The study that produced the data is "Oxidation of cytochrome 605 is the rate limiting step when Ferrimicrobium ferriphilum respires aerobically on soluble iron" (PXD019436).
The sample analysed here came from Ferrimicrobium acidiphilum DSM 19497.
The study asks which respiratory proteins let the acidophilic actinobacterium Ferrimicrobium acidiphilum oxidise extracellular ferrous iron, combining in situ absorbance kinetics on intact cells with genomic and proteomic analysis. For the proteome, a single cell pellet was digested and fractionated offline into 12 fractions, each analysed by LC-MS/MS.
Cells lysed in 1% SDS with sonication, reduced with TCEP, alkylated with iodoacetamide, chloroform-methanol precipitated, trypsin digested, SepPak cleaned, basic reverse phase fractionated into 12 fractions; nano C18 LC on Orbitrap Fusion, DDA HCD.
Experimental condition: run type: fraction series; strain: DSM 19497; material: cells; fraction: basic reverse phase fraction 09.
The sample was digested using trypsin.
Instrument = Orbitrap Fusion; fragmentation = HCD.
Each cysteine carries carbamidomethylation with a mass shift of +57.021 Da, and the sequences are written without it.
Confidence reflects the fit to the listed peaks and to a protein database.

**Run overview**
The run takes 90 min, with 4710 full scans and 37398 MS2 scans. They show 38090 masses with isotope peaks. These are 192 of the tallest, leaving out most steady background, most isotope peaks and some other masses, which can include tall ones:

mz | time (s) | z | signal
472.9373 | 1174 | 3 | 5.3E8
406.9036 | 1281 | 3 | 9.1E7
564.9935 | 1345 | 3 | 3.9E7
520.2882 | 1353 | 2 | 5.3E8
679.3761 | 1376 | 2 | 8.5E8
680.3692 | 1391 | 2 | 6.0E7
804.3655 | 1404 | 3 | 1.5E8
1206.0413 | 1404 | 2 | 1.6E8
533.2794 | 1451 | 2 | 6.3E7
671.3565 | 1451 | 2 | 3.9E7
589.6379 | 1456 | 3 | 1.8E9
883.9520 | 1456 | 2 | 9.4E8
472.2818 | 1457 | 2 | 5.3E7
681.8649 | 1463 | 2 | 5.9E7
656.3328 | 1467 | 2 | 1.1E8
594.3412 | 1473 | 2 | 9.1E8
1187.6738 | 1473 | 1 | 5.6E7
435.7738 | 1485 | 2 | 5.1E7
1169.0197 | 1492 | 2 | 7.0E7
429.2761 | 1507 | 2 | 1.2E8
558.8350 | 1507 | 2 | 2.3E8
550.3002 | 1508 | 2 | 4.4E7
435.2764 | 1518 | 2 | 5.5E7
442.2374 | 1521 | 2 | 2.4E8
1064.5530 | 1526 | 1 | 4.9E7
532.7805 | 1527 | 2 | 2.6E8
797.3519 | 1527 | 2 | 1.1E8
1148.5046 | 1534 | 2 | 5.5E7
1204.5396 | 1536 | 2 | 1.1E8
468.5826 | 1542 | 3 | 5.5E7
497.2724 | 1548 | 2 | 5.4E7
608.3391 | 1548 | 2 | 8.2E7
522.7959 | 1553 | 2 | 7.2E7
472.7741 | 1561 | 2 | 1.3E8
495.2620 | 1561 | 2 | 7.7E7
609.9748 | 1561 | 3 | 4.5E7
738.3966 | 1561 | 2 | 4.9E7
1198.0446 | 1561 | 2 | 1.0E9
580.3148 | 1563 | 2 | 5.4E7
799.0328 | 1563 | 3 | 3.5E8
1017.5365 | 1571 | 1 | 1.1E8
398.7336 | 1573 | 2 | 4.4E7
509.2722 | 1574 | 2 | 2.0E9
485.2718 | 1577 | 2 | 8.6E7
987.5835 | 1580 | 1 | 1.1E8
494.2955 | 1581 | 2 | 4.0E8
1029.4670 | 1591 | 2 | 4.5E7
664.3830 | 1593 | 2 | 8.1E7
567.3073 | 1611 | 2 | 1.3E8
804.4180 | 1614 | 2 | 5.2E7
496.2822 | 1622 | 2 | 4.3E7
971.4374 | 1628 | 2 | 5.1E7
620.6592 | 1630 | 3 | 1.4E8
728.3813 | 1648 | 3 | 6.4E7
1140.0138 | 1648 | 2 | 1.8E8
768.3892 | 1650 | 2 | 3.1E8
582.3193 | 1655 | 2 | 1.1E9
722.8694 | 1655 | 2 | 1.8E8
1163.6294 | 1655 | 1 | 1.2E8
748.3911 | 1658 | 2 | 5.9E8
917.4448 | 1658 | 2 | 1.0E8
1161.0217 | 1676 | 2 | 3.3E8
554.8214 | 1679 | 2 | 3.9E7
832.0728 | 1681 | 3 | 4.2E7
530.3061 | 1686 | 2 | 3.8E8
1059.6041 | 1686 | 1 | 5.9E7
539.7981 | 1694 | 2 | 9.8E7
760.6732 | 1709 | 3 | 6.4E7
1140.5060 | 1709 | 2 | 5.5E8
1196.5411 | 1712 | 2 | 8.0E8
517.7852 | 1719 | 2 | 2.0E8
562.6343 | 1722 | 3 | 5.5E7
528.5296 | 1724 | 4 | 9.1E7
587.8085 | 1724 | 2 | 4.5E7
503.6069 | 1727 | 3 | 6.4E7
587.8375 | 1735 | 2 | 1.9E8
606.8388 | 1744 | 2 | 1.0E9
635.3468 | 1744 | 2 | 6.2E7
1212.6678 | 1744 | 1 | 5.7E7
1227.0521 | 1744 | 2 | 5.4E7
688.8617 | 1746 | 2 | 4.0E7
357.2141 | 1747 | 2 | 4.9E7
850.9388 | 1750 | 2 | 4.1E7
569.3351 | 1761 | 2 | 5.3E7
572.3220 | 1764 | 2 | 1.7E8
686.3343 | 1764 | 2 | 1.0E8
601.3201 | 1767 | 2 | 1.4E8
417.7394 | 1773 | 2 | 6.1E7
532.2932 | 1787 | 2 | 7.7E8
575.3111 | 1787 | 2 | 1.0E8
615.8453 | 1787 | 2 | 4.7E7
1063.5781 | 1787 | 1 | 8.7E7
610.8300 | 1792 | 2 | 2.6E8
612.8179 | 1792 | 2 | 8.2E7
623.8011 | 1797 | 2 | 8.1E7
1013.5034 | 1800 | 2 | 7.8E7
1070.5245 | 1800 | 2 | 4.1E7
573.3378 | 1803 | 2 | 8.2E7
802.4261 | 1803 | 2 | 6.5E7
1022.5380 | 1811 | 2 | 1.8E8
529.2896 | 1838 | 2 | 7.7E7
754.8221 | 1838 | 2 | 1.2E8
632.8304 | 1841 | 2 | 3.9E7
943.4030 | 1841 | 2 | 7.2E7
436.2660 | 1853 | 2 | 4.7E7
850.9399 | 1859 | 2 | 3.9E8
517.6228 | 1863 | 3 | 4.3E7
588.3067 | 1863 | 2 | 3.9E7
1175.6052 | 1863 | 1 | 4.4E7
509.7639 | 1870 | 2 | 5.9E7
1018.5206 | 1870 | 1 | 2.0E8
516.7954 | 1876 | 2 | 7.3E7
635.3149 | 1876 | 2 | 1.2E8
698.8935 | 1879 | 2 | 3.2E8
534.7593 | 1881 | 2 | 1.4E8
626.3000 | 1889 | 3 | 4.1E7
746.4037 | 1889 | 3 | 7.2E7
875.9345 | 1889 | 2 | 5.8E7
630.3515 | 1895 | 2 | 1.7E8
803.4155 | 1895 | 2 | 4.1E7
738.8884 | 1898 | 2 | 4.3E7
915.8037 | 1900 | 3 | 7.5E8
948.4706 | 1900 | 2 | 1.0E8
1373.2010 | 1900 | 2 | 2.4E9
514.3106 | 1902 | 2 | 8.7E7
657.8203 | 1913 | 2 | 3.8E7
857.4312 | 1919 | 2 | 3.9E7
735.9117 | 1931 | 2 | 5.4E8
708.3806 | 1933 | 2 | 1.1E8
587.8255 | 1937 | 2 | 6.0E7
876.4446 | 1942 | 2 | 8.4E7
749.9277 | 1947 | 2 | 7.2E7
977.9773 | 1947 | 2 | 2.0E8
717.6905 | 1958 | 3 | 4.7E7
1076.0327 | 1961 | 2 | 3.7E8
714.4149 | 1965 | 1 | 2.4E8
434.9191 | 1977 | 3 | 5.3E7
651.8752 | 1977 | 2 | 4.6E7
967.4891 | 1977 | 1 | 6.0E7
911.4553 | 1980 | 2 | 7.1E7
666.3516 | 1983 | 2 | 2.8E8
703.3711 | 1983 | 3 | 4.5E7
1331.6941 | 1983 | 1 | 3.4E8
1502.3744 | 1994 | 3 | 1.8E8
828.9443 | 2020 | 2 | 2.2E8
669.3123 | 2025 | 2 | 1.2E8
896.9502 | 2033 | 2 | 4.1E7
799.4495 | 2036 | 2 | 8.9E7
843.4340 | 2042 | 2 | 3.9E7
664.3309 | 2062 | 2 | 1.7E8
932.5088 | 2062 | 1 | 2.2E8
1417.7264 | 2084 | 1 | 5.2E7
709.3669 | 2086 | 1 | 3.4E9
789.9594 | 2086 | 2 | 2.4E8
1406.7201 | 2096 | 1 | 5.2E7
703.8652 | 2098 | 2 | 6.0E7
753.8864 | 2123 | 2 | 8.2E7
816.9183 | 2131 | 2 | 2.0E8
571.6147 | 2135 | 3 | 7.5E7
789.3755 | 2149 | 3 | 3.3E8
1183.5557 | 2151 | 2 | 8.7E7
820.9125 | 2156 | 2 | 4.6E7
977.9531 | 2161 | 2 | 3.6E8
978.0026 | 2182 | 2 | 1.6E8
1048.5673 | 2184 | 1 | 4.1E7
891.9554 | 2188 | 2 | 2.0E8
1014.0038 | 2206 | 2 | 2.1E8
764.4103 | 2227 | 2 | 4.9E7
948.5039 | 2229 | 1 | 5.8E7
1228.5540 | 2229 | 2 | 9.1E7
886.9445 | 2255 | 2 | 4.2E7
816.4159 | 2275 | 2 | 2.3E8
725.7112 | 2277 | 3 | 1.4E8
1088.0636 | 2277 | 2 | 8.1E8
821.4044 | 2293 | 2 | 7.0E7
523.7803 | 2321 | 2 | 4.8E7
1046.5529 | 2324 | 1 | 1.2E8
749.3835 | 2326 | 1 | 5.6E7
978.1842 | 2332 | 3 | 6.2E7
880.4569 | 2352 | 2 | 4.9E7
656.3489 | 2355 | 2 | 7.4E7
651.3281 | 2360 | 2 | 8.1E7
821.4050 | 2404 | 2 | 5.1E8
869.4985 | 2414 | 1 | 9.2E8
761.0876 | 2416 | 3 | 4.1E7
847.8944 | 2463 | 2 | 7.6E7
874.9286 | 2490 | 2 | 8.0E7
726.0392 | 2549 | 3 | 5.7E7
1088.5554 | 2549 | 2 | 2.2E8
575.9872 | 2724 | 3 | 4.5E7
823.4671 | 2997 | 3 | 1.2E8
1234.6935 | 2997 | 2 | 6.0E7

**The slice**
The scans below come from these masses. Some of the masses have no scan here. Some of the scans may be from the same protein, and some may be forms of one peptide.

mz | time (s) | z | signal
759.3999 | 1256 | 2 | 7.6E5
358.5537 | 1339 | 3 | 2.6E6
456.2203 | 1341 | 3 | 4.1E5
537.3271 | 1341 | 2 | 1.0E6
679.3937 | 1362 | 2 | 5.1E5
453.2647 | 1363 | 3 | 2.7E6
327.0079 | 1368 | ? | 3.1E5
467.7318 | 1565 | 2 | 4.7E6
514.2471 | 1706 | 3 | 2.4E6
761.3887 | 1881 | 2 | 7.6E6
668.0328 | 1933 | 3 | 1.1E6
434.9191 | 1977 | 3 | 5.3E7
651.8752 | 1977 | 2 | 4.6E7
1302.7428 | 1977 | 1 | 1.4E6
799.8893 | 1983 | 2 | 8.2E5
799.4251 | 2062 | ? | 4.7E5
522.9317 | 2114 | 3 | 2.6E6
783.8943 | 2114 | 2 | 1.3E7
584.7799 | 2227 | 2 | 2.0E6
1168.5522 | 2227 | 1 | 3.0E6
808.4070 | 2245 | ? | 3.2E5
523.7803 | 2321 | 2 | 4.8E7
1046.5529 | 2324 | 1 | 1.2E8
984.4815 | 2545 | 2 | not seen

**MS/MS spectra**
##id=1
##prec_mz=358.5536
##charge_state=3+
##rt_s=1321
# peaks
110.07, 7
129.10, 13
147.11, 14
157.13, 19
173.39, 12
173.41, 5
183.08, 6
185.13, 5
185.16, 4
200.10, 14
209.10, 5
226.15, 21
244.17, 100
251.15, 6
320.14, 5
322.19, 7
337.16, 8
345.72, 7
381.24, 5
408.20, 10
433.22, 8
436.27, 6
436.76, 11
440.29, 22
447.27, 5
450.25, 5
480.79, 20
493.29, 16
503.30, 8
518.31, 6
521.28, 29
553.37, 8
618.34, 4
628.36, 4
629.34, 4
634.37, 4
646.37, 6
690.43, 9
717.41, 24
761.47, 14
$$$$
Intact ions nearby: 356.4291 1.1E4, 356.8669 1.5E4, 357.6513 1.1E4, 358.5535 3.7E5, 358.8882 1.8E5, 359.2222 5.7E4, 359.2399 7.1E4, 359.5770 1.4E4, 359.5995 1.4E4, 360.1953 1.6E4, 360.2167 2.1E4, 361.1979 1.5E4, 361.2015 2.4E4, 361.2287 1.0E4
Candidates, best first:
1. LAQAHLPVPK (prob. 99%)
Ions assigned: y1 +K (147.11), y2 +P (244.17), y4 +PV (440.29), y5 +L (553.37), y6 +H (690.43), y6^2 (345.72), y7 +A (761.47), y7^2 (381.24), y9^2 +AQ (480.79), b2 +LA (185.13), b5 +QAH (521.28), b6 +L (634.37), y1-H2O (129.10), y2-H2O (226.15), y8-NH3^2 (436.76), a2 (157.13), a5 (493.29), internal-AQ (200.10), internal-AH (209.10), internal-HL (251.15), internal-AHL (322.19), internal-QAH (337.16), internal-AQAH (408.20), internal-HLPV (447.27), internal-QAHL (450.25), imm. H (110.07)

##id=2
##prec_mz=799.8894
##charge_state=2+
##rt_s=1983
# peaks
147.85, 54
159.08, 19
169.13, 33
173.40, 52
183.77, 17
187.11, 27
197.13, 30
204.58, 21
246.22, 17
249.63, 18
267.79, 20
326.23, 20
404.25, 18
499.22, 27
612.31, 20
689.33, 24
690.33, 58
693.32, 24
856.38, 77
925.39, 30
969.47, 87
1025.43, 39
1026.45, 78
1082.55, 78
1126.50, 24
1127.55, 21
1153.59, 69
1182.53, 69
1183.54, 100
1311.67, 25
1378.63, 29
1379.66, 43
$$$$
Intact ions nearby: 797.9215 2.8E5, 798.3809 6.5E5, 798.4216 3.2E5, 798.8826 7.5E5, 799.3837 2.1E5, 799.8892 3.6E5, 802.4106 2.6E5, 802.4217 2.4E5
Candidates, best first:
1. SAESAAIIYQW(diox)AEK (prob. 85%)
Ions assigned: y5 (693.32), y6 +Y (856.38), y7 +I (969.47), y8 +I (1082.55), y9 +A (1153.59), y11 +SA (1311.67), b2 +SA (159.08), b6-H2O (499.22)

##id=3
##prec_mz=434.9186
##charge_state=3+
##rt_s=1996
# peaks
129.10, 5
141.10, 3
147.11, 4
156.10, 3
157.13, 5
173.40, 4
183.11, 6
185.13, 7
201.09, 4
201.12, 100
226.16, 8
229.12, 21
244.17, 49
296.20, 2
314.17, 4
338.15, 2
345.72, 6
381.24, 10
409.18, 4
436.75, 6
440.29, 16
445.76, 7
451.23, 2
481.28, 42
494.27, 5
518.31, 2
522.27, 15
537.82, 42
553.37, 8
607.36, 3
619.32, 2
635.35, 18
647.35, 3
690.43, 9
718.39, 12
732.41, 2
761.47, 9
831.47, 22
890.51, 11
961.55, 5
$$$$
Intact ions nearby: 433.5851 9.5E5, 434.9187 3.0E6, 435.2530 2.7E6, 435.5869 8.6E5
Against scan 1, this peptide measures about 229.10 Da heavier. The peaks in common include scan 1's y1, y2, y4, y5, y6, y6^2, y7 and y7^2.
Candidates, best first:
1. DLLAQ(deam)AHLPVPK (prob. 99%)
Ions assigned: y1 +K (147.11), y2 +P (244.17), y4 +PV (440.29), y5 +L (553.37), y6 +H (690.43), y6^2 (345.72), y7 +A (761.47), y7^2 (381.24), y8 +Q(deam) (890.51), y8^2 (445.76), y9 +A (961.55), y9^2 (481.28), y10^2 +L (537.82), b2 +DL (229.12), y1-H2O (129.10), y2-H2O (226.16), a2 (201.12), internal-LA-CO (157.13), internal-LA (185.13), internal-AQ(deam) (201.09), internal-LAQ(deam) (314.17), internal-Q(deam)AH (338.15), internal-AQ(deam)AH (409.18), internal-Q(deam)AHL (451.23)

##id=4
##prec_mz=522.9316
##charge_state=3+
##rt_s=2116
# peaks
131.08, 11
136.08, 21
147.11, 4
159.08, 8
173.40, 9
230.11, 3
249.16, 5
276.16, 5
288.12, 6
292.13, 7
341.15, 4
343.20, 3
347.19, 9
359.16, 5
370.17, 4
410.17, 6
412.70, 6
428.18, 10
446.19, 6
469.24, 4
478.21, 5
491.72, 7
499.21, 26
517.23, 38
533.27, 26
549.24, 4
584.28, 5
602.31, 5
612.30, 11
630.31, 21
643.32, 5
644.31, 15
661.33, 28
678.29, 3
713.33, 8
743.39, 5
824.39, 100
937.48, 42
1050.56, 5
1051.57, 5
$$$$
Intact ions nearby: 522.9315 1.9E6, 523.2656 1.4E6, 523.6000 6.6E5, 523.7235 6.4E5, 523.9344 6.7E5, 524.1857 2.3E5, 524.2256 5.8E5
Against scan 2, this peptide measures about 31.99 Da lighter. Recurring here: that scan's b2. Shifted by that mass: that scan's y5 to 661.33, y6 to 824.39, y7 to 937.48, y8 to 1050.56.
Candidates, best first:
1. SAESAAIIYQWAEK (prob. 98%)
Ions assigned: y1 +K (147.11), y2 +E (276.16), y3 +A (347.19), y4 +W (533.27), y5 +Q (661.33), y6 +Y (824.39), y6^2 (412.70), y7 +I (937.48), y7^2 (469.24), y8 +I (1050.56), b2 +SA (159.08), b3 +E (288.12), b5 +SA (446.19), b6 +A (517.23), b7 +I (630.31), b8 +I (743.39), y5-H2O (643.32), y5-NH3 (644.31), b5-H2O (428.18), b6-H2O (499.21), b7-H2O (612.30), a2 (131.08), a7 (602.31), internal-SAA (230.11), internal-YQ (292.13), internal-SAAI (343.20), internal-AESA (359.16), internal-YQW (478.21), internal-YQWA (549.24), imm. Y (136.08), y8+i (1051.57)

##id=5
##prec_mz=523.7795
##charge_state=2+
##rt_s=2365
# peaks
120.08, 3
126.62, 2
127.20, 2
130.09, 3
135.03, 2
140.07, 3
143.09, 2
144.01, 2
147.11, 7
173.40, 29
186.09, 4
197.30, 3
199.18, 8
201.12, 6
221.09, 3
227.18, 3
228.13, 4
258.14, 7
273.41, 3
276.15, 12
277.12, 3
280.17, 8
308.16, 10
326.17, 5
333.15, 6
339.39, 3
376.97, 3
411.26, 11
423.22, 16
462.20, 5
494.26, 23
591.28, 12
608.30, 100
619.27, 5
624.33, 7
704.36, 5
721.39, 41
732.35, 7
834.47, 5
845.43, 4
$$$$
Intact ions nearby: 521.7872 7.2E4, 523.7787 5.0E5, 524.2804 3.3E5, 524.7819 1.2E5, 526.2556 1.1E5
Candidates, best first:
1. (pyro)-QTLINAFEK (prob. 99%)
Ions assigned: y1 +K (147.11), y2 +E (276.15), y3 +F (423.22), y4 +A (494.26), y5 +N (608.30), y6 +I (721.39), y7 +L (834.47), b3 +(pyro)-QTL (326.17), b6 +INA (624.33), y1-NH3 (130.09), y2-H2O (258.14), y5-NH3 (591.28), y6-NH3 (704.36), b3-H2O (308.16), internal-NA (186.09), internal-LI-CO (199.18), internal-LI (227.18), internal-IN (228.13), internal-FE (277.12), internal-NAF (333.15), internal-NAFE (462.20), imm. F (120.08)

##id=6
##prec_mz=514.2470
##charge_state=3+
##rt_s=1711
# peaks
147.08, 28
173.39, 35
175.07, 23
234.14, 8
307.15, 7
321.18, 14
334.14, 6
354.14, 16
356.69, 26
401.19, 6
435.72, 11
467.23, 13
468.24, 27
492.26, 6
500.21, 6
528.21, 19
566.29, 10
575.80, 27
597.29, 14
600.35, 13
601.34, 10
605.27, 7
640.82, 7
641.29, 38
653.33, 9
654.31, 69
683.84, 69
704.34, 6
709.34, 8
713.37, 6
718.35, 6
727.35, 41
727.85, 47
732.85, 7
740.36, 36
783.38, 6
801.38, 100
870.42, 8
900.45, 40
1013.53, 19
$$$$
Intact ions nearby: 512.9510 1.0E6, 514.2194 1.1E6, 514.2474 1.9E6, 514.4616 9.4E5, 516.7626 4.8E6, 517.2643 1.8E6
Candidates, best first:
1. SSSEHLVFGEFSSK (prob. 99%)
Ions assigned: y2 +SK (234.14), y3 +S (321.18), y4 +F (468.24), y5 +E (597.29), y6 +G (654.31), y7 +F (801.38), y7^2 (401.19), y8 +V (900.45), y9 +L (1013.53), y10^2 +H (575.80), y12^2 +SE (683.84), y13^2 +S (727.35), b2 +SS (175.07), b5 +SEH (528.21), b6 +L (641.29), b7 +V (740.36), y7-H2O (783.38), y13-H2O^2 (718.35), a2 (147.08), a5 (500.21), internal-FGE (334.14), internal-SEH (354.14), internal-SEHL (467.23), y13^2+i (727.85)

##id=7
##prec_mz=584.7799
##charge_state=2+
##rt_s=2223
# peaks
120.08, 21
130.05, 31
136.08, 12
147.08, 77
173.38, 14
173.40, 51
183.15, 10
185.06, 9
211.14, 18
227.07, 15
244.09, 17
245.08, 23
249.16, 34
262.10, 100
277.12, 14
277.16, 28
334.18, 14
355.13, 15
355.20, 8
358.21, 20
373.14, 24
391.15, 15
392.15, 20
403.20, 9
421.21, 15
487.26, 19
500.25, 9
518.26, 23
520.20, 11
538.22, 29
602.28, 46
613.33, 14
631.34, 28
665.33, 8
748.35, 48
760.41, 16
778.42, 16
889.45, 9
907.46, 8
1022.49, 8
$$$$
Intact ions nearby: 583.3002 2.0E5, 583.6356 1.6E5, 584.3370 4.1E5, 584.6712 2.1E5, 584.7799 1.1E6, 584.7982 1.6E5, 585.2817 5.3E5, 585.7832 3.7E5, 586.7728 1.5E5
Candidates, best first:
1. IYGSPLFEDQ (prob. 99%)
Ions assigned: y1 +Q (147.08), y2 +D (262.10), y3 +E (391.15), y4 +F (538.22), y6 +PL (748.35), b2 +IY (277.16), b3 +G (334.18), b4 +S (421.21), b5 +P (518.26), b6 +L (631.34), b7 +F (778.42), b8 +E (907.46), b9 +D (1022.49), y1-NH3 (130.05), y2-H2O (244.09), y2-NH3 (245.08), y3-H2O (373.14), y4-H2O (520.20), b4-H2O (403.20), b5-H2O (500.25), b6-H2O (613.33), b7-H2O (760.41), b8-H2O (889.45), a2 (249.16), internal-PL-CO (183.15), internal-PL (211.14), internal-FE (277.12), internal-GSPL (355.20), internal-PLF (358.21), internal-FED (392.15), internal-PLFE (487.26), internal-PLFED (602.28), imm. F (120.08), imm. Y (136.08)

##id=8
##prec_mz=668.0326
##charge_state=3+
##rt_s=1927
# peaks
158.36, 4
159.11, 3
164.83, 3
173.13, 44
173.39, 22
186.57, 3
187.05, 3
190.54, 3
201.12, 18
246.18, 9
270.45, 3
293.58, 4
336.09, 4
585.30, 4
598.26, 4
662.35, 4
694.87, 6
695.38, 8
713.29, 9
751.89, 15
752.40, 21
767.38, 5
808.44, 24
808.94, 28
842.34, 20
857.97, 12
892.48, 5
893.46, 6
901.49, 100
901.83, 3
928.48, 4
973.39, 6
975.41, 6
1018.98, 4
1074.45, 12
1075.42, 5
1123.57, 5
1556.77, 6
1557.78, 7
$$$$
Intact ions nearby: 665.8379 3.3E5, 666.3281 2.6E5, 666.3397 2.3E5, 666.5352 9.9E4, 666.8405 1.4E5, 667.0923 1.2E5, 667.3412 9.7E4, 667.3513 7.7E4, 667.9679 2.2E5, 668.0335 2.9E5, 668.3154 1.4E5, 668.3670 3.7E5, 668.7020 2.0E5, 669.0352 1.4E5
Candidates, best first:
1. TVSVINGATDRVVDTIDVK (prob. 90%)
Ions assigned: y2 +VK (246.18), y13^2 (694.87), y14^2 +N (751.89), y15^2 +I (808.44), y16^2 +V (857.97), y17^2 +S (901.49), b2 +TV (201.12), b18^2 (928.48), y17-H2O^2 (892.48), a2 (173.13), precursor-NH3^3 (662.35), y13^2+i (695.38), y14^2+i (752.40), y15^2+i (808.94)

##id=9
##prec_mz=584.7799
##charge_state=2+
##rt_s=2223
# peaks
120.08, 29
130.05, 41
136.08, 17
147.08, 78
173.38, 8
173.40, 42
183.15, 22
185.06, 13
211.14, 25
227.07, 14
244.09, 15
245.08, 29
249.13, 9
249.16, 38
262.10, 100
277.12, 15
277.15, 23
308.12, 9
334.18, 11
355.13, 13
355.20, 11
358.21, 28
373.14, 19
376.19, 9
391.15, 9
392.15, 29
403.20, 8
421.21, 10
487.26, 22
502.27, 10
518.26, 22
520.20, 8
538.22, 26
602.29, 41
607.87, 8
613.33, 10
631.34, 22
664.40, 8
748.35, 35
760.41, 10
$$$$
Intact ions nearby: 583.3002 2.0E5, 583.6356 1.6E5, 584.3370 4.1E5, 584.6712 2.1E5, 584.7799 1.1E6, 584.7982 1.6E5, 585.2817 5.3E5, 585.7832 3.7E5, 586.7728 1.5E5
Same precursor as scan 7 and at about the same time. The peaks in common include that scan's b4, b5, b6, y1, y2, y3, y4 and y6.
Candidates, best first:
1. IYGSPLFEDQ (prob. 99%)
Ions assigned: y1 +Q (147.08), y2 +D (262.10), y3 +E (391.15), y4 +F (538.22), y6 +PL (748.35), b2 +IY (277.15), b3 +G (334.18), b4 +S (421.21), b5 +P (518.26), b6 +L (631.34), y1-NH3 (130.05), y2-H2O (244.09), y2-NH3 (245.08), y3-H2O (373.14), y4-H2O (520.20), b4-H2O (403.20), b6-H2O (613.33), b7-H2O (760.41), a2 (249.16), internal-PL-CO (183.15), internal-PL (211.14), internal-FE (277.12), internal-YGS (308.12), internal-GSPL (355.20), internal-PLF (358.21), internal-FED (392.15), internal-PLFE (487.26), internal-PLFED (602.29), imm. F (120.08), imm. Y (136.08)

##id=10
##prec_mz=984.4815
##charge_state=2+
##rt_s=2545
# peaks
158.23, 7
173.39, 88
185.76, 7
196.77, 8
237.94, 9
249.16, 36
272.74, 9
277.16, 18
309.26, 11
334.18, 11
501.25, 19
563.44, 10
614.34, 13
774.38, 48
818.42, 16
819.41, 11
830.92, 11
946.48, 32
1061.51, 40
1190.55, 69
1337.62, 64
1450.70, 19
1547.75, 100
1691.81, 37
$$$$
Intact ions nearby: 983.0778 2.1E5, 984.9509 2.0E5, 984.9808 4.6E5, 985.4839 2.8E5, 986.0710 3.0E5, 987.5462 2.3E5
Relative to scan 7, the neutral mass is about 799.40 Da heavier. The peaks in common include scan 7's b2 and b3. Moved by the same mass: scan 7's y1 to 946.48 (y7 here), y2 to 1061.51 (y8 here), y3 to 1190.55 (y9 here), y4 to 1337.62 (y10 here), y6 to 1547.75 (y12 here).
Candidates, best first:
1. IYGSPLFEDQGFLYYR (prob. 99%)
Ions assigned: y3 +YYR (501.25), y4 +L (614.34), y6 +GF (818.42), y7 +Q (946.48), y8 +D (1061.51), y9 +E (1190.55), y10 +F (1337.62), y11 +L (1450.70), y12 +P (1547.75), y12^2 (774.38), y14 +GS (1691.81), b2 +IY (277.16), b3 +G (334.18), a2 (249.16)

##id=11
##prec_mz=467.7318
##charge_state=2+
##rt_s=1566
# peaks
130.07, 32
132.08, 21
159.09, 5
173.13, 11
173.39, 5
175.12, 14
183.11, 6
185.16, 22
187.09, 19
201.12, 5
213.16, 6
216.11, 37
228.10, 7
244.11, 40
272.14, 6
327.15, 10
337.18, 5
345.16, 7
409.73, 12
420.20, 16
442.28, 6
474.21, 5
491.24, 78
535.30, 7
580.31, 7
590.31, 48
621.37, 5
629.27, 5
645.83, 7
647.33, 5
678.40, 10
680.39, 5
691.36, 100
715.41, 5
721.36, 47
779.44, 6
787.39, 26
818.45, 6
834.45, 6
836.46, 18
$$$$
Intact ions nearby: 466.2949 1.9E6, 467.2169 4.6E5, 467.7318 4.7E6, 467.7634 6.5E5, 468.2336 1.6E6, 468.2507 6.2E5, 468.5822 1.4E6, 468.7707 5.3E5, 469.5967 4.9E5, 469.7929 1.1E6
Candidates, best first:
1. GWTVAMNR (prob. 99%)
Ions assigned: y1 +R (175.12), y3 +MN (420.20), y4 +A (491.24), y5 +V (590.31), y6 +T (691.36), b2 +GW (244.11), b3 +T (345.16), y2-NH3 (272.14), y4-NH3 (474.21), y6-H2O^2 (337.18), b3-H2O (327.15), a2 (216.11), internal-TV-CO (173.13), internal-TV-H2O (183.11), internal-TV (201.12), imm. W (159.09)

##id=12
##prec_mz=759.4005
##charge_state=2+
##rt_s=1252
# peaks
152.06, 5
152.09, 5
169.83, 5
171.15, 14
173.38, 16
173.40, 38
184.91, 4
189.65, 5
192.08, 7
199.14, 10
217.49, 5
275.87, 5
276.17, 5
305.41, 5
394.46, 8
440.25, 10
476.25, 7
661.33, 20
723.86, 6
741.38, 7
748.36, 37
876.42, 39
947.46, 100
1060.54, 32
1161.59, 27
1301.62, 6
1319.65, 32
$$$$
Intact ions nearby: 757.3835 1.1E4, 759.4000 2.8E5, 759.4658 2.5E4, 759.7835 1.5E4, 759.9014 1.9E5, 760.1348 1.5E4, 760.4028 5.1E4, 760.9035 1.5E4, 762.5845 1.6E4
Candidates, best first:
1. VVGTTIAQSGQAETR (prob. 99%)
Ions assigned: y2 +TR (276.17), y4 +AE (476.25), y6 +GQ (661.33), y7 +S (748.36), y8 +Q (876.42), y9 +A (947.46), y10 +I (1060.54), y11 +T (1161.59), y13 +GT (1319.65), b2 +VV (199.14), b5-H2O (440.25), a2 (171.15)

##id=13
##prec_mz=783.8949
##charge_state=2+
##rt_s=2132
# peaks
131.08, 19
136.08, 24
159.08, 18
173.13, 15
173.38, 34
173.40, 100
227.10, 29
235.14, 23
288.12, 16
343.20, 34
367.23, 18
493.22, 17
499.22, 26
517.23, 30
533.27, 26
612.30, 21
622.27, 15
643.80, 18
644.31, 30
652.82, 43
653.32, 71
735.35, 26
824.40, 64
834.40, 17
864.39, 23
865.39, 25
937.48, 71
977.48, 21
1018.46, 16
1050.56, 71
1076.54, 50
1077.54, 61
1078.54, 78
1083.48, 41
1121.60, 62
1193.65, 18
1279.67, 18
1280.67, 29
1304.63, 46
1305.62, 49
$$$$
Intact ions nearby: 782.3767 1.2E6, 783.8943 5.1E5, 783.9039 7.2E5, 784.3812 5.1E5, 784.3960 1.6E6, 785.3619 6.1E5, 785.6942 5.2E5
The same neutral mass as scan 4, in a different charge state and at about the same time. Shared peaks include scan 4's b2, b3, b6, y4, y6, y7 and y8.
Candidates, best first:
1. SAESAAIIYQWAEK (prob. 99%)
Ions assigned: y4 (533.27), y6 +YQ (824.40), y7 +I (937.48), y8 +I (1050.56), y9 +A (1121.60), y11 +SA (1279.67), b2 +SA (159.08), b3 +E (288.12), b6 +SAA (517.23), y5-NH3 (644.31), b6-H2O (499.22), b7-H2O (612.30), a2 (131.08), internal-SAAI (343.20), imm. Y (136.08)

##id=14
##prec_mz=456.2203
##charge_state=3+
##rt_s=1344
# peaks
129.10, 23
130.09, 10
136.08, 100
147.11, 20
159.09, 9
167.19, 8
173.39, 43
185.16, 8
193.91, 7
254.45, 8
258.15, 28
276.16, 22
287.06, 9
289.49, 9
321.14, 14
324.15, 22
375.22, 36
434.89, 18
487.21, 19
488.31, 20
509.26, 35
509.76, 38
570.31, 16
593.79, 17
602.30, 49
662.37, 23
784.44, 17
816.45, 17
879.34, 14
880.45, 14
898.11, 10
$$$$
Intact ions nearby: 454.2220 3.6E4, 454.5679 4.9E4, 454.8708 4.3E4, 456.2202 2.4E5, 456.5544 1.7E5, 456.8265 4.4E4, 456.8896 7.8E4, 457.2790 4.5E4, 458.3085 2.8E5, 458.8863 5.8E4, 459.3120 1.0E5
Candidates, best first:
1. YWHAM(ox)SSIVEK (prob. 99%)
Ions assigned: y1 +K (147.11), y2 +E (276.16), y3 +V (375.22), y4 +I (488.31), y6 +SS (662.37), y8 +AM(ox) (880.45), y9^2 +H (509.26), y10^2 +W (602.30), b3 +YWH (487.21), b7 (879.34), y1-H2O (129.10), y1-NH3 (130.09), y2-H2O (258.15), y8-CH4SO (816.45), y10-NH3^2 (593.79), precursor-CH4SO^3 (434.89), internal-WH (324.15), imm. Y (136.08), imm. W (159.09), y9^2+i (509.76)

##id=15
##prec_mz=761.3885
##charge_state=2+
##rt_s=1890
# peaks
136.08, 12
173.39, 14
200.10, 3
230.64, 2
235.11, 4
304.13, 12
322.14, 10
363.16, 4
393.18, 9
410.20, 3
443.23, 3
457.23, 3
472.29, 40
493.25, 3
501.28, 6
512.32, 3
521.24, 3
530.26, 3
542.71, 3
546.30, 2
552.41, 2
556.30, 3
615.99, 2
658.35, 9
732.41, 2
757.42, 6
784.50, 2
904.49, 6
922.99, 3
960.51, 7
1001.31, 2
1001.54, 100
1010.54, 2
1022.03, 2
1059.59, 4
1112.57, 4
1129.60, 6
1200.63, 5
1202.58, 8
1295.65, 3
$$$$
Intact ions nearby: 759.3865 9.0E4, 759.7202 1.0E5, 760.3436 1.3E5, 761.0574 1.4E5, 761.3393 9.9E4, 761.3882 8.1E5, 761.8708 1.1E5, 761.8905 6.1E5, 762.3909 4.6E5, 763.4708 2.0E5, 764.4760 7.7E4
Candidates, best first:
1. ASYAQPFVADPSLR (prob. 99%)
Ions assigned: y4 (472.29), y6 +AD (658.35), y7 +V (757.42), y8 +F (904.49), y9 +P (1001.54), y9^2 (501.28), y10 +Q (1129.60), y11 +A (1200.63), b3 +ASY (322.14), b4 +A (393.18), b5 +Q (521.24), y10-NH3 (1112.57), y10-H2O^2 (556.30), b3-H2O (304.13), internal-AQ (200.10), internal-YA (235.11), internal-YAQ (363.16), internal-PFVAD (530.26), imm. Y (136.08)

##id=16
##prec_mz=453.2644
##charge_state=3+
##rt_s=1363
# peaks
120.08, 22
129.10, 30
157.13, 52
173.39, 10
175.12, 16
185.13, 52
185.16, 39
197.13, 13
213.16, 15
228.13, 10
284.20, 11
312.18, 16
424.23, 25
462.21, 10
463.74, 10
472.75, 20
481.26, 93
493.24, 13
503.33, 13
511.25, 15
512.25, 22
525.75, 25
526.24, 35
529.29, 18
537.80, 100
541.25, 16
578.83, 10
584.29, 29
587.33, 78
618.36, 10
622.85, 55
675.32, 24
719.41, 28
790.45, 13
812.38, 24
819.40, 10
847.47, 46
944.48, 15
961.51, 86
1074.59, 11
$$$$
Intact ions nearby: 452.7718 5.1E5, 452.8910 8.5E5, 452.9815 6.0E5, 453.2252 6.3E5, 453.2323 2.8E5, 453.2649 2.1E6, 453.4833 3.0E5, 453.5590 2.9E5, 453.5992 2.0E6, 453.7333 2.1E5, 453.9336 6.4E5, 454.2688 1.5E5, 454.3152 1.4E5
Candidates, best first:
1. LAVINGATDKVTR (prob. 99%)
Ions assigned: y1 +R (175.12), y4 +KVT (503.33), y5 +D (618.36), y6 +T (719.41), y7 +A (790.45), y8 +G (847.47), y8^2 (424.23), y9 +N (961.51), y9^2 (481.26), y10 +I (1074.59), y10^2 (537.80), y11^2 +V (587.33), y12^2 +A (622.85), b2 +LA (185.13), b3 +V (284.20), y9-NH3 (944.48), y9-NH3^2 (472.75), y10-NH3^2 (529.29), y11-NH3^2 (578.83), a2 (157.13), internal-VI-CO (185.16), internal-VI (213.16), internal-IN (228.13)

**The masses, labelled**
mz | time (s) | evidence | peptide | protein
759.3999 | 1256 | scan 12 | VVGTTIAQSGQAETR | Uncharacterized protein (A0A0D8FT40)
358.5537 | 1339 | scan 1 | LAQAHLPVPK | Putative ABC transporter-binding protein (A0A0D8FQH5)
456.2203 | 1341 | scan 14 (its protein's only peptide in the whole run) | YWHAM(ox)SSIVEK | Type I phosphodiesterase / nucleotide pyrophosphatase (A0A0D8FS77) (rests on one peptide)
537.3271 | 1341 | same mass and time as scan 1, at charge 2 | LAQAHLPVPK | Putative ABC transporter-binding protein (A0A0D8FQH5)
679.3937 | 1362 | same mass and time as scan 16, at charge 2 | LAVINGATDKVTR | YncE family protein (A0A0D8FUT1)
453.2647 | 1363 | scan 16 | LAVINGATDKVTR | YncE family protein (A0A0D8FUT1)
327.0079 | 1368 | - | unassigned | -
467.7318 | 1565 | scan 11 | GWTVAMNR | Uncharacterized protein (A0A0D8FT40)
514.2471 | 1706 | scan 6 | SSSEHLVFGEFSSK | serC
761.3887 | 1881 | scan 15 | ASYAQPFVADPSLR | serC
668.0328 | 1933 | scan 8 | TVSVINGATDRVVDTIDVK | YncE family protein (A0A0D8FUT1)
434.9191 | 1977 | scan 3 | DLLAQ(deam)AHLPVPK | Putative ABC transporter-binding protein (A0A0D8FQH5)
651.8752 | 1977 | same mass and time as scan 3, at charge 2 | DLLAQ(deam)AHLPVPK | Putative ABC transporter-binding protein (A0A0D8FQH5)
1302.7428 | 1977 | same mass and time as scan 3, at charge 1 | DLLAQ(deam)AHLPVPK | Putative ABC transporter-binding protein (A0A0D8FQH5)
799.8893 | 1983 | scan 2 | SAESAAIIYQW(diox)AEK | serC
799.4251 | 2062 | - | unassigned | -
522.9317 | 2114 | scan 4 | SAESAAIIYQWAEK | serC
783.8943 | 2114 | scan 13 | SAESAAIIYQWAEK | serC
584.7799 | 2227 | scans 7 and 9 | IYGSPLFEDQ | Putative ABC transporter-binding protein (A0A0D8FQH5)
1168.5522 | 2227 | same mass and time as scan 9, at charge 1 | IYGSPLFEDQ | Putative ABC transporter-binding protein (A0A0D8FQH5)
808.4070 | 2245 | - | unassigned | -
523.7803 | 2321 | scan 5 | (pyro)-QTLINAFEK | Putative ABC transporter-binding protein (A0A0D8FQH5)
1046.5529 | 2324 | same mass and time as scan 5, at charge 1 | (pyro)-QTLINAFEK | Putative ABC transporter-binding protein (A0A0D8FQH5)
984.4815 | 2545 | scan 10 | IYGSPLFEDQGFLYYR | Putative ABC transporter-binding protein (A0A0D8FQH5)

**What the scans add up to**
- Scans 1, 3, 5, 7, 9 and 10: 5 peptides of Putative ABC transporter-binding protein (FEAC_27220, A0A0D8FQH5). These scans cover residues 66-74, 156-171 and 173-184 of its 445 residues.
- Scans 2, 4, 6, 13 and 15: 3 peptides of Phosphoserine aminotransferase (serC, A0A0D8FYL1). These scans cover residues 96-109 and 278-305 of its 373 residues.
- Scans 8 and 16: 2 peptides of YncE family protein (FEAC_11740, A0A0D8FUT1). These scans cover residues 119-137 and 213-225 of its 392 residues.
- Scans 11 and 12: 2 peptides of Uncharacterized protein (FEAC_28590, A0A0D8FT40). These scans cover residues 107-114 and 272-286 of its 302 residues.